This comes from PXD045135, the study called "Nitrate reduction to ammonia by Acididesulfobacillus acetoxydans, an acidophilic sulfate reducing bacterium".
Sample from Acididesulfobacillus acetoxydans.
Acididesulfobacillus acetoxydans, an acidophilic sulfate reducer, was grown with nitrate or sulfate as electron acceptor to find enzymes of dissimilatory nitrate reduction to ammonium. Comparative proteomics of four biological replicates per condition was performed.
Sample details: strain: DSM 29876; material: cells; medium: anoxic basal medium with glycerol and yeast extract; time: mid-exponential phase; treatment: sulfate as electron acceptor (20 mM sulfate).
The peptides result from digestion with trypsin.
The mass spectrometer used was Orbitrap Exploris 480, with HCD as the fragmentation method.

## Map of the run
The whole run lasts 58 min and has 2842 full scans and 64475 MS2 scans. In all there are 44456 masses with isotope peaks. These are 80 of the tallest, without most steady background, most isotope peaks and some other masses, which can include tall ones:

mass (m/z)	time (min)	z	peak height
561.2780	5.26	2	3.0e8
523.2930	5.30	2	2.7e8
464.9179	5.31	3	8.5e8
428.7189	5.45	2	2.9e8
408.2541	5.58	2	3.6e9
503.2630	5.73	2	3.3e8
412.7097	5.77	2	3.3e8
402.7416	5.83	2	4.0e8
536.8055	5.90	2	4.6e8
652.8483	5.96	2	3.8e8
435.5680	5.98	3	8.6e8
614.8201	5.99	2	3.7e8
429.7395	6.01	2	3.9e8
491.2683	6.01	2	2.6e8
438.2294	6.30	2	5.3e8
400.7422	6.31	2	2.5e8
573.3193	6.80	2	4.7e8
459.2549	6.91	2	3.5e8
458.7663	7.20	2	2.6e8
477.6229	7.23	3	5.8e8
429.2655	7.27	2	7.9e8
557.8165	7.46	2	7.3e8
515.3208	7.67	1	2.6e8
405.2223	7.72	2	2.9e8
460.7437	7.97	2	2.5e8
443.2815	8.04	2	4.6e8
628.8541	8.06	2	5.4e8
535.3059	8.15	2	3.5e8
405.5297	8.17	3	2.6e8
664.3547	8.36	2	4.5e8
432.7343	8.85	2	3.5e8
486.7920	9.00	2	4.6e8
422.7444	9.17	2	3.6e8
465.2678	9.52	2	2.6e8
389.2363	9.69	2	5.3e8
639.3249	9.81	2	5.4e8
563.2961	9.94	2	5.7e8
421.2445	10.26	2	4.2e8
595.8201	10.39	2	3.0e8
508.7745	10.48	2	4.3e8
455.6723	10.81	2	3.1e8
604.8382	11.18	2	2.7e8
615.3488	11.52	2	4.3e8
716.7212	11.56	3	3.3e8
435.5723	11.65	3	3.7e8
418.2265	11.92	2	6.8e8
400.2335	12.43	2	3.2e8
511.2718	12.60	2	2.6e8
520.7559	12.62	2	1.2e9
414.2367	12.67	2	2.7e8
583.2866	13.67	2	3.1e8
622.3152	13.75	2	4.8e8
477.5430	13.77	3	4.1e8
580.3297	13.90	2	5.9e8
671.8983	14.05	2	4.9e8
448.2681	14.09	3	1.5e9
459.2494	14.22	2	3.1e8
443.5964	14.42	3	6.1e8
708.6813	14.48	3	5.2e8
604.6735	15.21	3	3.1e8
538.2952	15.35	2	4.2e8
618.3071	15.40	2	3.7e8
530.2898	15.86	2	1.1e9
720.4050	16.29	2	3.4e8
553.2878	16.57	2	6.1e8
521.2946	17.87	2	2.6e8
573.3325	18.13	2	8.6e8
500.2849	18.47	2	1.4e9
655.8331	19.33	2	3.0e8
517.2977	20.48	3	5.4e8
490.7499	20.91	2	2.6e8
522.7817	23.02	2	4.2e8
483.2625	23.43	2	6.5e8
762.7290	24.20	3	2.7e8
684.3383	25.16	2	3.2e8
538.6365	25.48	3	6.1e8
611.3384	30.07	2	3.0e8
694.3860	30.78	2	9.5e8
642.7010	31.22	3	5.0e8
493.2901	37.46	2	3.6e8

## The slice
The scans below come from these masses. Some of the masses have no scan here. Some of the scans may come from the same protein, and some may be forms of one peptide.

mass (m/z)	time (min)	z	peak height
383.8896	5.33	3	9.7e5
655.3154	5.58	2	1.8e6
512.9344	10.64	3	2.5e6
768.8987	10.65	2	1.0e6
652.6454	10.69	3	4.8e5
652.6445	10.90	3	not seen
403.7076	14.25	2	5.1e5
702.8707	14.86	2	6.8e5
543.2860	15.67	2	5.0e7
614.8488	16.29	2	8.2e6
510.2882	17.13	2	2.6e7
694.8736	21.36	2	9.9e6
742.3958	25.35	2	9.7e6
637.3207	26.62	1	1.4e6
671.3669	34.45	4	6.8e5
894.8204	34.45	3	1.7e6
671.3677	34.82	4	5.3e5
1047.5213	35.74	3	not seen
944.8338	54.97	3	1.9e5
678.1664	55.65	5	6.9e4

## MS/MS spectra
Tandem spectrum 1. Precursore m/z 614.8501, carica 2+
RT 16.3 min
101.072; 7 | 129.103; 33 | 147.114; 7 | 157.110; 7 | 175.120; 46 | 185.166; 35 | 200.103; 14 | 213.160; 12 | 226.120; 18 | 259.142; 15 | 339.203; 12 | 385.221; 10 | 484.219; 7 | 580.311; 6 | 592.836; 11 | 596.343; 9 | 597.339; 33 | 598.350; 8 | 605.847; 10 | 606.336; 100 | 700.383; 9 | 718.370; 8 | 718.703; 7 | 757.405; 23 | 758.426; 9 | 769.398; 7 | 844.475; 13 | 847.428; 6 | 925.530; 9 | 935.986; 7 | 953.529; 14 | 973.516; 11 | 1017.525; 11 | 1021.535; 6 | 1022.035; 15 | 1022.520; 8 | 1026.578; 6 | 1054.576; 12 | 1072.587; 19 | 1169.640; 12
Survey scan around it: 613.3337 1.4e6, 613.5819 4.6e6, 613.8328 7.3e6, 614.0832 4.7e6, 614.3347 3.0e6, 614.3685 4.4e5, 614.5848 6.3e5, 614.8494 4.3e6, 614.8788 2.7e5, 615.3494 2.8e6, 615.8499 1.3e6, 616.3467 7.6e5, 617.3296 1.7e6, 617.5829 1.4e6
Peptide: RVEMALGPVTR
Assignment confidence: near certain, 99%
From: ATP phosphoribosyltransferase regulatory subunit (hisZ, A0A8S0VXX7)
Peak assignments: 606.336 = p-NH3²⁺, 175.120 = y1, 757.405 = b7, 1072.587 = y10, 259.142 = y2-NH3, 953.529 = b9, 844.475 = y8, 1054.576 = b10, 339.203 = int(ALGP), 973.516 = y9, 605.847 = p-H2O²⁺, 385.221 = b3, 700.383 = b6, 925.530 = a9, 157.110 = y1-H2O, 1026.578 = a10

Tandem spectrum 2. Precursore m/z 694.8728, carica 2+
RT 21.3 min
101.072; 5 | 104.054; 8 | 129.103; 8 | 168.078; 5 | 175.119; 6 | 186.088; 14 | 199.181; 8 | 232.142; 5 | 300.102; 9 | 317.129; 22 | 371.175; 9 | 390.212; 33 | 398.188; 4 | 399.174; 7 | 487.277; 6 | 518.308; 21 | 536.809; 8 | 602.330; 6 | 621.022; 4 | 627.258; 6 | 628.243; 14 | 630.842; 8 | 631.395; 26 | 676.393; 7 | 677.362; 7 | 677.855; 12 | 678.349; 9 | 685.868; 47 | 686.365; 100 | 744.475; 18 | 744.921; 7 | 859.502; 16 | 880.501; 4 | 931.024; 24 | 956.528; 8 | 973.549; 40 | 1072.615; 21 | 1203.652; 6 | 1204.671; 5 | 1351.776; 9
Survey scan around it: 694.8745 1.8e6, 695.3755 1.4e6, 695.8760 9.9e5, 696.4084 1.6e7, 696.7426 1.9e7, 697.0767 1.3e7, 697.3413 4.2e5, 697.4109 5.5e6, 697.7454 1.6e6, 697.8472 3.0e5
Peptide: QGMVNDILKGTGR
Assignment confidence: near certain, 99%
From: Oligopeptide-binding protein AppA (DEACI_0156, A0A8S0X2W0)
Peak assignments: 686.365 = p-NH3²⁺, 685.868 = p-H2O²⁺, 973.549 = y9, 390.212 = y4, 631.395 = y6, 317.129 = b3, 1072.615 = y10, 518.308 = y5, 744.475 = y7, 859.502 = y8, 628.243 = b6-NH3, 186.088 = b2, 300.102 = b3-NH3, 536.809 = y10²⁺, 956.528 = y9-NH3, 630.842 = y12²⁺, 104.054 = imm. M, 399.174 = b4-NH3, 627.258 = b6-H2O, 175.119 = y1, 487.277 = y9²⁺, 1203.652 = y11, 602.330 = y11²⁺, 168.078 = b2-H2O, 101.072 = a1, 232.142 = y2, 398.188 = b4-H2O

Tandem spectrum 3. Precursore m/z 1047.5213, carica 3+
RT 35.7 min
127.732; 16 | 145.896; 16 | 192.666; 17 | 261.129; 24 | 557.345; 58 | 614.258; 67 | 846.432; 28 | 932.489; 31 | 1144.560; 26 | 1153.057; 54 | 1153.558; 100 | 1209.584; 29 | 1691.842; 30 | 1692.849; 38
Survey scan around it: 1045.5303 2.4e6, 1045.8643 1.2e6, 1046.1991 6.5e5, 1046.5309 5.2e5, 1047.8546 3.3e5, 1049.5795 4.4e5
Peptide: IM[+15.9949]NSLFLPGSWADPGSAAVNYPYDPNKAK isolated at M+1
Assignment confidence: toss-up, 60%
From: Oligopeptide-binding protein AppA (DEACI_0156, A0A8S0X2W0), if the peptide is right
Peak assignments: 1153.558 = y22²⁺ isotope, 614.258 = int(PGSWAD), 557.345 = y5, 1153.057 = y22²⁺, 1692.849 = y16 isotope, 932.489 = b8, 1691.842 = y16, 1209.584 = y10, 846.432 = y16²⁺, 1144.560 = y22-NH3²⁺, 261.129 = b2

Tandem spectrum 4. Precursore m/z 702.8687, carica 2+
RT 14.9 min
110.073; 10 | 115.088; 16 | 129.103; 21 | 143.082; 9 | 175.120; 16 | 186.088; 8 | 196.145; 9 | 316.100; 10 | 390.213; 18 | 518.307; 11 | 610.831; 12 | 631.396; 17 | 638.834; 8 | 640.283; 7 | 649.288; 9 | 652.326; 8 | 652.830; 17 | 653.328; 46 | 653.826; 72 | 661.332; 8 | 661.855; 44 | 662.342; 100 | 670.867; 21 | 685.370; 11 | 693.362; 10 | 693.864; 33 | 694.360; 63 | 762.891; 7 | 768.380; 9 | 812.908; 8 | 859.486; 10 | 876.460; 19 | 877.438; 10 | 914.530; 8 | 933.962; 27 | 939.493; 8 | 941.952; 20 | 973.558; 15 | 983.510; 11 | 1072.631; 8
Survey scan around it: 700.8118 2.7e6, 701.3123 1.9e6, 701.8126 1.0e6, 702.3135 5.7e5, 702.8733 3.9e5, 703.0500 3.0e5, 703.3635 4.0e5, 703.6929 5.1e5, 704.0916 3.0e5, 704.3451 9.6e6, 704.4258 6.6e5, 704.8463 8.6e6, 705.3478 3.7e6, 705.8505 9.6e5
Compared with scan 2, this peptide measures about 15.99 Da heavier. Recurring here: that scan's b2, y1, y4, y5, y6, y8, y9 and y10. Moved by the same mass, divided by the ion's charge: scan 2's y12²⁺ to 638.834.
Peptide: QGM[+15.9949]VNDILKGTGR
Assignment confidence: near certain, 99%
From: Oligopeptide-binding protein AppA (DEACI_0156, A0A8S0X2W0)
Peak assignments: 694.360 = p-NH3²⁺, 693.864 = p-H2O²⁺, 390.213 = y4, 631.396 = y6, 175.120 = y1, 973.558 = y9, 518.307 = y5, 859.486 = y8, 316.100 = b3-NH3, 1072.631 = y10, 638.834 = y12²⁺, 186.088 = b2

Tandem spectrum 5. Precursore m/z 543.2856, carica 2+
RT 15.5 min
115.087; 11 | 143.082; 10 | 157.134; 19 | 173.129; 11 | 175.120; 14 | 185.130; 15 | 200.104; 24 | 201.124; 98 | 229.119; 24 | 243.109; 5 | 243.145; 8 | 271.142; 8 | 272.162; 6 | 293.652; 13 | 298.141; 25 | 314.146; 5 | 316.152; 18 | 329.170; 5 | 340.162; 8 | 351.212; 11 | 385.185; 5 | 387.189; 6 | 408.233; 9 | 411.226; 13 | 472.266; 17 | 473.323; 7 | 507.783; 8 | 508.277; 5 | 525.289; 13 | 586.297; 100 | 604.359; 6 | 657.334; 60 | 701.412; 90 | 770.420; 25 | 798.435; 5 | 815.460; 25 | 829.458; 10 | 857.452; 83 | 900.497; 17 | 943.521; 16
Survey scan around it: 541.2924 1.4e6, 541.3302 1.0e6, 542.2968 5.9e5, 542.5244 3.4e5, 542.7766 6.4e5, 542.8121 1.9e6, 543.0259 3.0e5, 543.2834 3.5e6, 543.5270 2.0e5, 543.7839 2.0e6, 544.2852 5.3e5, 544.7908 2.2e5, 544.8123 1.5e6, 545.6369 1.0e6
Peptide: DISLAPQGER
Assignment confidence: near certain, 99%
From: Adenosylhomocysteinase (ahcY, A0A8S0W2Z2)
Peak assignments: 586.297 = y5, 201.124 = a2, 857.452 = y8, 657.334 = y6, 770.420 = y7, 298.141 = b3-H2O, 229.119 = b2, 157.134 = int(LA-CO), 316.152 = b3, 185.130 = int(LA), 175.120 = y1, 411.226 = b4-H2O, 293.652 = y5²⁺, 272.162 = int(SLA), 329.170 = y6²⁺

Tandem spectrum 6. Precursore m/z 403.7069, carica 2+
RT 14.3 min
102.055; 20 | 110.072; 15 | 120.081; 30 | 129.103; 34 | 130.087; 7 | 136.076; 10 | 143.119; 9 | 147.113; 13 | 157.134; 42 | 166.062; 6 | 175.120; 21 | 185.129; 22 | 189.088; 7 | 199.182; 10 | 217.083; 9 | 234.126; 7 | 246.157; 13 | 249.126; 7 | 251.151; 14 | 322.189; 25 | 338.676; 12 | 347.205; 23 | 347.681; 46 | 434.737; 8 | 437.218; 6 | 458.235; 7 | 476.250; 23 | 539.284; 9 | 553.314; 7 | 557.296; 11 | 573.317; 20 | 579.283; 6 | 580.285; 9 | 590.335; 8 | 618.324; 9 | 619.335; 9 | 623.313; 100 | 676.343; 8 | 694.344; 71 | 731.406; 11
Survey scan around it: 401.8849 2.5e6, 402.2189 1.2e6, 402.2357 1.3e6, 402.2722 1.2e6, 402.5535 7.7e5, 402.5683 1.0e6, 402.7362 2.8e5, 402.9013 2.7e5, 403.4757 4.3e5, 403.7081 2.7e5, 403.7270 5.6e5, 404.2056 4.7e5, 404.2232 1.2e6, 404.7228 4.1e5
Peptide: unassigned

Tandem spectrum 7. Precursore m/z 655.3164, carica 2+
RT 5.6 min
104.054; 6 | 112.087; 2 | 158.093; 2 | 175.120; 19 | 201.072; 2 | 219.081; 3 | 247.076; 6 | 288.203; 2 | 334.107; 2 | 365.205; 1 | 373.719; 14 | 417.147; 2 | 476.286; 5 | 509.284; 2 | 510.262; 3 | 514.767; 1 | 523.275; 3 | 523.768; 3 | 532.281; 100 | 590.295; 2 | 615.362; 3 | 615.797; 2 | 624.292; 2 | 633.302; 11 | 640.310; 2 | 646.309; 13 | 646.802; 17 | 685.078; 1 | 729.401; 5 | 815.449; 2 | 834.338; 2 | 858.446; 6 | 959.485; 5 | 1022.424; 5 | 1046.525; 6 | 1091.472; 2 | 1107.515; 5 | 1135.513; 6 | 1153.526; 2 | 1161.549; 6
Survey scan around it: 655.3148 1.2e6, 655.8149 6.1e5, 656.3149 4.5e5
Peptide: MDSTENRSTIR
Assignment confidence: near certain, 99%
From: Adenosylhomocysteinase (ahcY, A0A8S0W2Z2)
Peak assignments: 532.281 = y9²⁺, 175.120 = y1, 646.802 = p-NH3²⁺, 373.719 = y6²⁺, 646.309 = p-H2O²⁺, 247.076 = b2, 1161.549 = y10-NH3, 1135.513 = b10, 104.054 = imm. M, 858.446 = y7-NH3, 1046.525 = y9-NH3, 729.401 = y6-NH3, 1107.515 = a10, 1022.424 = b9, 476.286 = y4, 959.485 = y8-NH3, 523.275 = y9-H2O²⁺, 219.081 = a2, 523.768 = y9-NH3²⁺, 615.362 = y5-NH3, 417.147 = b4-H2O, 288.203 = y2, 158.093 = y1-NH3, 334.107 = b3, 112.087 = imm. R-NH3, 834.338 = b7, 365.205 = y6-NH3²⁺

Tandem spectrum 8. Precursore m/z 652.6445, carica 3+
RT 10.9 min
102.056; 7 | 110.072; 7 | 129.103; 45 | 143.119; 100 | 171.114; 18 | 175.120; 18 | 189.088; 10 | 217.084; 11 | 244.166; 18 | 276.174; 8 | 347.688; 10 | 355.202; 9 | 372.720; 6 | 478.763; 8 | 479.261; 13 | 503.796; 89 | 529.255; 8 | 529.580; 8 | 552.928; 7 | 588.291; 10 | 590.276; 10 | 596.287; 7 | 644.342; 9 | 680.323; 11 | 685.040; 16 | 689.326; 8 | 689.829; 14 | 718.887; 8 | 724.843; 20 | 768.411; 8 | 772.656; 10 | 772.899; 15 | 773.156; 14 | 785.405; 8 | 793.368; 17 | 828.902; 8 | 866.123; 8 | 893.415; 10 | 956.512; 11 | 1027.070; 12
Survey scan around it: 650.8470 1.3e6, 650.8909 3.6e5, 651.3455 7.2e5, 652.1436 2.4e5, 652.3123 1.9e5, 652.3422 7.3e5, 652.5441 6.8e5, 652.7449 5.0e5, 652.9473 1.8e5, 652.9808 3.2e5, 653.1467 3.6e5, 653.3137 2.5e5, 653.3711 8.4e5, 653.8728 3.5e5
Peptide: GIEAHAW[+15.9949]HGATDAEYRR
Assignment confidence: long shot, 25%
Alternative assignments: GIEAHAWH[+15.9949]GATDAEYRR [long shot, 10%]
From: Adenosylhomocysteinase (ahcY, A0A8S0W2Z2), if the peptide is right
Peak assignments, assuming the first: 143.119 = a2, 724.843 = y12²⁺, 171.114 = b2, 175.120 = y1, 793.368 = y13²⁺, 689.829 = y11²⁺ isotope, 680.323 = y11-H2O²⁺, 893.415 = y15²⁺, 588.291 = y10²⁺, 347.688 = y5²⁺, 689.326 = y11²⁺, 552.928 = y14³⁺, 102.056 = imm. E, 110.072 = imm. H

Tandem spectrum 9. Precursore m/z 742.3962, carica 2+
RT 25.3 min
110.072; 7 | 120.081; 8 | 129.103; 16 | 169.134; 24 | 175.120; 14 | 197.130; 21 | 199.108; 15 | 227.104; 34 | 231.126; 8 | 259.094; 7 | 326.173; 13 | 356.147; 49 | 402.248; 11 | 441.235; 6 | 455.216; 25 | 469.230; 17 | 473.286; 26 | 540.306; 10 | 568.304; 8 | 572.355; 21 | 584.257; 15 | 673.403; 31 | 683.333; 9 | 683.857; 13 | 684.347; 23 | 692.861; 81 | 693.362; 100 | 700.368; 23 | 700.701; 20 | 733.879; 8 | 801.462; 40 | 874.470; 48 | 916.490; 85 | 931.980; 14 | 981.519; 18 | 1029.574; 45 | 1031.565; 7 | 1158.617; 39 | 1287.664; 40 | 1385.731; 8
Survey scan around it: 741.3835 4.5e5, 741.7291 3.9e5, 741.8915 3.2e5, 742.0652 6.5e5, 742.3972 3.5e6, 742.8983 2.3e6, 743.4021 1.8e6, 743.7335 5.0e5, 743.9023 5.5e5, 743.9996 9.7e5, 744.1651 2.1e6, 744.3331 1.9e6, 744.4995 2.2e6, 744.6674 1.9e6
Peptide: VPEEIDQTVANLR
Assignment confidence: near certain, 99%
From: Adenosylhomocysteinase (ahcY, A0A8S0W2Z2)
Peak assignments: 693.362 = y12²⁺ isotope, 916.490 = y8, 692.861 = y12²⁺, 356.147 = int(PEE), 1029.574 = y9, 1287.664 = y11, 801.462 = y7, 1158.617 = y10, 227.104 = int(PE), 673.403 = y6, 473.286 = y4, 455.216 = b4, 169.134 = a2, 684.347 = y12-NH3²⁺, 197.130 = b2, 572.355 = y5, 469.230 = int(PEEI), 199.108 = int(PE-CO), 584.257 = int(PEEID), 175.120 = y1, 683.857 = y12-H2O²⁺, 326.173 = b3, 402.248 = y3, 540.306 = a5, 683.333 = b6, 733.879 = p-NH3²⁺, 568.304 = b5, 259.094 = int(EE)

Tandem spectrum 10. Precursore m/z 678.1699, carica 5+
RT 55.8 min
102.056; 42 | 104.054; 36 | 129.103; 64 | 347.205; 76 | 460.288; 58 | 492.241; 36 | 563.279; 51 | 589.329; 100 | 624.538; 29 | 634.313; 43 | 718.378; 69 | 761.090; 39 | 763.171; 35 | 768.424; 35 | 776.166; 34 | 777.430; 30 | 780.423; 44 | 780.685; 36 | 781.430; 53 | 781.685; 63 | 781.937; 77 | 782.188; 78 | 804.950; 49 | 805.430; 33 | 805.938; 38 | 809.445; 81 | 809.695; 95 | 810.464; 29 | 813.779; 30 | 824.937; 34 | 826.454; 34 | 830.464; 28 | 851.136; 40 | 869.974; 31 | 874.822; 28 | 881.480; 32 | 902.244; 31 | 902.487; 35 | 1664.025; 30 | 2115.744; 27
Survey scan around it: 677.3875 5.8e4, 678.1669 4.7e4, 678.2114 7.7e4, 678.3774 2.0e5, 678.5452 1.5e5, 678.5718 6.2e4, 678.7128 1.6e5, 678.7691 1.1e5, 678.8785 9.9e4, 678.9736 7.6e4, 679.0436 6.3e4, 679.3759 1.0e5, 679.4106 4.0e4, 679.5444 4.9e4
Peptide: unknown

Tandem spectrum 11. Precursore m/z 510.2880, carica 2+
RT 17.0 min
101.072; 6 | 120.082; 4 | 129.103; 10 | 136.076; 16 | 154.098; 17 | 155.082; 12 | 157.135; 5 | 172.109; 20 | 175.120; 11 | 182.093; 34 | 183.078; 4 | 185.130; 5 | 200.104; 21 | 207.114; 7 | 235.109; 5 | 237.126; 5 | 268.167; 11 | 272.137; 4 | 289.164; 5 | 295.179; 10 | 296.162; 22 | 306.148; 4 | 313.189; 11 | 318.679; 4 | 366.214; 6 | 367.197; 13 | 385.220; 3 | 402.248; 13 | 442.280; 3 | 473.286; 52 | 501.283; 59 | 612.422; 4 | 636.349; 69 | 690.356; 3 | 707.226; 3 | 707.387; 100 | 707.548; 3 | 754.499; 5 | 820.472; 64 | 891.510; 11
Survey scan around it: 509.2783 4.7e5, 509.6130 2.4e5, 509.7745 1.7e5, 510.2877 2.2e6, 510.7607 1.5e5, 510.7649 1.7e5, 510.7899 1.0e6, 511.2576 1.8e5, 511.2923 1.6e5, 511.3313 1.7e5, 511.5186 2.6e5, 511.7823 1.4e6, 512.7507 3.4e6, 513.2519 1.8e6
Peptide: QAIAYALNR
Assignment confidence: near certain, 99%
From: Oligopeptide-binding protein AppA (DEACI_0156, A0A8S0X2W0)
Peak assignments: 707.387 = y6, 636.349 = y5, 820.472 = y7, 501.283 = p-H2O²⁺, 473.286 = y4, 182.093 = b2-H2O, 296.162 = b3-NH3, 200.104 = b2, 172.109 = a2, 136.076 = imm. Y, 402.248 = y3, 367.197 = b4-NH3, 313.189 = b3, 891.510 = y8, 175.120 = y1, 295.179 = b3-H2O, 207.114 = int(AY-CO), 366.214 = b4-H2O, 101.072 = a1, 289.164 = y2, 157.135 = int(AI-CO), 235.109 = int(AY), 185.130 = int(AI), 272.137 = y2-NH3, 183.078 = b2-NH3, 318.679 = y5²⁺, 306.148 = int(AYA), 385.220 = y3-NH3, 690.356 = y6-NH3

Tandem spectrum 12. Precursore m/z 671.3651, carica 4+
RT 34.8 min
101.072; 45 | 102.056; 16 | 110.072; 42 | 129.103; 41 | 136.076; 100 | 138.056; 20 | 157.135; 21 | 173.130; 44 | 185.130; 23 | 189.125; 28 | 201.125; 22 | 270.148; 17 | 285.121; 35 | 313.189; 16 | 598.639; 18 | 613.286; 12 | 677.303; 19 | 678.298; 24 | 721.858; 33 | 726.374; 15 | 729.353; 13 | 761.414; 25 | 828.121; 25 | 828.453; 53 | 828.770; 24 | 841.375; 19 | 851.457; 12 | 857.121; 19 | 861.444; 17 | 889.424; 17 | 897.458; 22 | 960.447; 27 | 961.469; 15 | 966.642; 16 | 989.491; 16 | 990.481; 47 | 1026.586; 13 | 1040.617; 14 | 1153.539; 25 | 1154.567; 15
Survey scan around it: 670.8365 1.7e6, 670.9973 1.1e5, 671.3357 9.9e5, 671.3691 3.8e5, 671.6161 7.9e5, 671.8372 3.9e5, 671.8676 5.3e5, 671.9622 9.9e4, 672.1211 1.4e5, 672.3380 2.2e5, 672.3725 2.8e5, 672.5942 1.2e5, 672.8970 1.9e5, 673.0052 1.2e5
Peptide: LSSLGLRIDALTPEQKAYLAAWHE
Assignment confidence: very likely, 90%
From: Adenosylhomocysteinase (ahcY, A0A8S0W2Z2)
Peak assignments: 136.076 = imm. Y, 828.453 = y22³⁺ isotope, 101.072 = imm. Q, 173.130 = a2, 110.072 = imm. H, 285.121 = y2, 721.858 = y12²⁺, 960.447 = y8, 761.414 = y20³⁺, 828.121 = y22³⁺, 185.130 = int(AL), 201.125 = b2, 157.135 = int(AL-CO), 857.121 = y23³⁺, 889.424 = y7, 270.148 = b3-H2O, 102.056 = imm. E, 1026.586 = b10

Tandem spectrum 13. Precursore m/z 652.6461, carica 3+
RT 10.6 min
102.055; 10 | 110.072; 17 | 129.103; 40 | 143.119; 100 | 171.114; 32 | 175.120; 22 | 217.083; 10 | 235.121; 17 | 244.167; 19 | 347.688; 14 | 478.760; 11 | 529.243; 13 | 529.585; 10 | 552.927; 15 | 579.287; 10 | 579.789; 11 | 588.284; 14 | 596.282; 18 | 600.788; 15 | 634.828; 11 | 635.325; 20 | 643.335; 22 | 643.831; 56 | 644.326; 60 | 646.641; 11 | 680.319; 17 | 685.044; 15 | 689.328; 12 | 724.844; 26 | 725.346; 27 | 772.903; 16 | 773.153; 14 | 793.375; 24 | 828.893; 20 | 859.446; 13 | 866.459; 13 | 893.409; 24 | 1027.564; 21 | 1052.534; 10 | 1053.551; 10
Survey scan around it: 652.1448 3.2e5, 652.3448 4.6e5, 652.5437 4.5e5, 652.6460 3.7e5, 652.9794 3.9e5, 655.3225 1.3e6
Peptide: GIEAHAW[+15.9949]HGATDAEYRR
Assignment confidence: toss-up, 55%
Alternative assignments: GIEAHAWH[+15.9949]GATDAEYRR [long shot, 20%]
From: Adenosylhomocysteinase (ahcY, A0A8S0W2Z2), if the peptide is right
Peak assignments, assuming the first: 143.119 = a2, 171.114 = b2, 725.346 = y12²⁺ isotope, 724.844 = y12²⁺, 793.375 = y13²⁺, 893.409 = y15²⁺, 175.120 = y1, 828.893 = y14²⁺, 110.072 = imm. H, 680.319 = y11-H2O²⁺, 552.927 = y14³⁺, 588.284 = y10²⁺, 347.688 = y5²⁺, 689.328 = y11²⁺, 646.641 = p-H2O³⁺, 102.055 = imm. E, 579.287 = b6, 217.083 = int(TD)

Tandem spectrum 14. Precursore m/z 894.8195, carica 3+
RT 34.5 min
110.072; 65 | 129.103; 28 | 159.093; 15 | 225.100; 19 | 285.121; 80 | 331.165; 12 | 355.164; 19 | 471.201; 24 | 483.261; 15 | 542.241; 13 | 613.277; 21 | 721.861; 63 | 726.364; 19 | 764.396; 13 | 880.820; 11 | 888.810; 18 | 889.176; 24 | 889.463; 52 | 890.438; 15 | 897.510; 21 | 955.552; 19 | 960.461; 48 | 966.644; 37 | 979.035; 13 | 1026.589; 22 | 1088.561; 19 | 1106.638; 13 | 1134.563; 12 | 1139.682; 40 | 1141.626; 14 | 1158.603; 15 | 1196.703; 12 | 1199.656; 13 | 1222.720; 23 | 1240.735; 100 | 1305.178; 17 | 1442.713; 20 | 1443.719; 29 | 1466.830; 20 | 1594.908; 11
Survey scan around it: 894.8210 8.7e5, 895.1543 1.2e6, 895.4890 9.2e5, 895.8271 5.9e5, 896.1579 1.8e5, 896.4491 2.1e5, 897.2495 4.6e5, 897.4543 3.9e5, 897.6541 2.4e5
The same neutral mass as scan 12, in a different charge state and at about the same time. The peaks in common include that scan's b10, y2, y8 and y12²⁺.
Peptide: LSSLGLRIDALTPEQKAYLAAWHE
Assignment confidence: near certain, 99%
From: Adenosylhomocysteinase (ahcY, A0A8S0W2Z2)
Peak assignments: 1240.735 = b12, 285.121 = y2, 110.072 = imm. H, 721.861 = y12²⁺, 960.461 = y8, 1139.682 = b11, 1443.719 = y12 isotope, 471.201 = y3, 1222.720 = b12-H2O, 1026.589 = b10, 897.510 = b17²⁺, 613.277 = y5, 1442.713 = y12, 1466.830 = b14, 1088.561 = y9, 355.164 = int(PEQ), 955.552 = b9, 726.364 = y6, 888.810 = p-H2O³⁺, 159.093 = imm. W, 483.261 = int(PEQK), 1141.626 = y20²⁺, 542.241 = y4, 1199.656 = b22²⁺, 1106.638 = b21²⁺, 979.035 = b18²⁺, 1594.908 = b15

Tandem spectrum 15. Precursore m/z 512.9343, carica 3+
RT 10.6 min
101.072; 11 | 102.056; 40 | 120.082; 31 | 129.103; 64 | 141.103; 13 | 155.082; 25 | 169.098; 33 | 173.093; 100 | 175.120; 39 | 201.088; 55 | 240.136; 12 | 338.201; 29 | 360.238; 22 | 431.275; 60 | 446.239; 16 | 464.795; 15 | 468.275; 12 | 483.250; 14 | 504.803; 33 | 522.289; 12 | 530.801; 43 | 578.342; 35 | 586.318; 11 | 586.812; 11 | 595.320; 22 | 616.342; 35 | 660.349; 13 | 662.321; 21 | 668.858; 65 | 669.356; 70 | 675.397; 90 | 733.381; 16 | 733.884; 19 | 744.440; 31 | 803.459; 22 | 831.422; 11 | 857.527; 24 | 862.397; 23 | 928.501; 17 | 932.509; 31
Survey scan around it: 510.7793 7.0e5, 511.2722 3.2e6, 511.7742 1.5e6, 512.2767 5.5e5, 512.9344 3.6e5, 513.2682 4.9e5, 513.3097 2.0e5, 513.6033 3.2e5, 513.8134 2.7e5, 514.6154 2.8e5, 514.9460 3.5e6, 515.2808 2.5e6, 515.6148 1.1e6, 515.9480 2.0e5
Peptide: AEFEKEQPFAGKR
Assignment confidence: near certain, 99%
From: Adenosylhomocysteinase (ahcY, A0A8S0W2Z2)
Peak assignments: 173.093 = a2, 675.397 = y6, 669.356 = y11²⁺ isotope, 668.858 = y11²⁺, 431.275 = y4, 201.088 = b2, 530.801 = y9²⁺, 102.056 = imm. E, 175.120 = y1, 578.342 = y5, 932.509 = y8, 120.082 = imm. F, 338.201 = y6²⁺, 862.397 = b7, 360.238 = y3, 803.459 = y7, 595.320 = y10²⁺, 733.884 = y12²⁺ isotope, 446.239 = y11³⁺, 733.381 = y12²⁺, 660.349 = y11-NH3²⁺, 522.289 = y9-NH3²⁺, 586.318 = y10-H2O²⁺, 101.072 = imm. Q, 586.812 = y10-NH3²⁺

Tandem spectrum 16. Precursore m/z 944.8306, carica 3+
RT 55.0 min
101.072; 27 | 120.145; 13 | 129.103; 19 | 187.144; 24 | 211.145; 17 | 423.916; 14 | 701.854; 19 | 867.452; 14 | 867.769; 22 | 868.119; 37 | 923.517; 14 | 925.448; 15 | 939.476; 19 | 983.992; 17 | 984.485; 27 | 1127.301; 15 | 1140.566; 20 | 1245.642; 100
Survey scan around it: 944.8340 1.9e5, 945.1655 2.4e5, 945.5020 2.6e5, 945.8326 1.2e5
Peptide: TLQPLAEITGMVTELRNSFQQAEQK
Assignment confidence: toss-up, 60%
From: Flagellar protein FliS (DEACI_2057, A0A8S0X1J3), if the peptide is right
Peak assignments: 1245.642 = y22²⁺, 101.072 = imm. Q, 984.485 = y17²⁺ isotope, 187.144 = a2, 1140.566 = y20²⁺, 129.103 = y1-H2O, 983.992 = y17²⁺

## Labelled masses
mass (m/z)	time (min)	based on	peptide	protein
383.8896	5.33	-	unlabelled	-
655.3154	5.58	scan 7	MDSTENRSTIR	ahcY
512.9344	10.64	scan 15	AEFEKEQPFAGKR	ahcY
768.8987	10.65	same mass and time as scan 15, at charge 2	AEFEKEQPFAGKR	ahcY
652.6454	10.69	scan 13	GIEAHAW[+15.9949]HGATDAEYRR (uncertain)	ahcY, if the peptide is right
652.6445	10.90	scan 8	GIEAHAW[+15.9949]HGATDAEYRR (only a guess)	ahcY, if the peptide is right
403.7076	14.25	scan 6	unlabelled	-
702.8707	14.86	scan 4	QGM[+15.9949]VNDILKGTGR	Oligopeptide-binding protein AppA (A0A8S0X2W0)
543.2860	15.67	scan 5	DISLAPQGER	ahcY
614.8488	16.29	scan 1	RVEMALGPVTR	hisZ
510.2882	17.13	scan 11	QAIAYALNR	Oligopeptide-binding protein AppA (A0A8S0X2W0)
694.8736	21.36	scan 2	QGMVNDILKGTGR	Oligopeptide-binding protein AppA (A0A8S0X2W0)
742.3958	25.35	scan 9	VPEEIDQTVANLR	ahcY
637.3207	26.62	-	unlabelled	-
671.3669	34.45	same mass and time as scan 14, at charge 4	LSSLGLRIDALTPEQKAYLAAWHE	ahcY
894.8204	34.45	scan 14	LSSLGLRIDALTPEQKAYLAAWHE	ahcY
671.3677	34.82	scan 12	LSSLGLRIDALTPEQKAYLAAWHE	ahcY
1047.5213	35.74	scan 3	IM[+15.9949]NSLFLPGSWADPGSAAVNYPYDPNKAK isolated at M+1 (uncertain)	Oligopeptide-binding protein AppA (A0A8S0X2W0), if the peptide is right
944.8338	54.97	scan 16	TLQPLAEITGMVTELRNSFQQAEQK (uncertain)	Flagellar protein FliS (A0A8S0X1J3), if the peptide is right
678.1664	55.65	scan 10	unlabelled	-

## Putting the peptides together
- Scans 2, 4 and 11: 2 peptides of Oligopeptide-binding protein AppA (DEACI_0156, A0A8S0X2W0). These scans cover residues 321-342 of its 562 residues. Scan 3 may belong here too.
- Scans 5, 7, 9, 12, 14 and 15: 5 peptides of Adenosylhomocysteinase (ahcY, A0A8S0W2Z2). These scans cover residues 6-26, 43-55 and 389-425 of its 425 residues. Scans 8 and 13 may belong here too.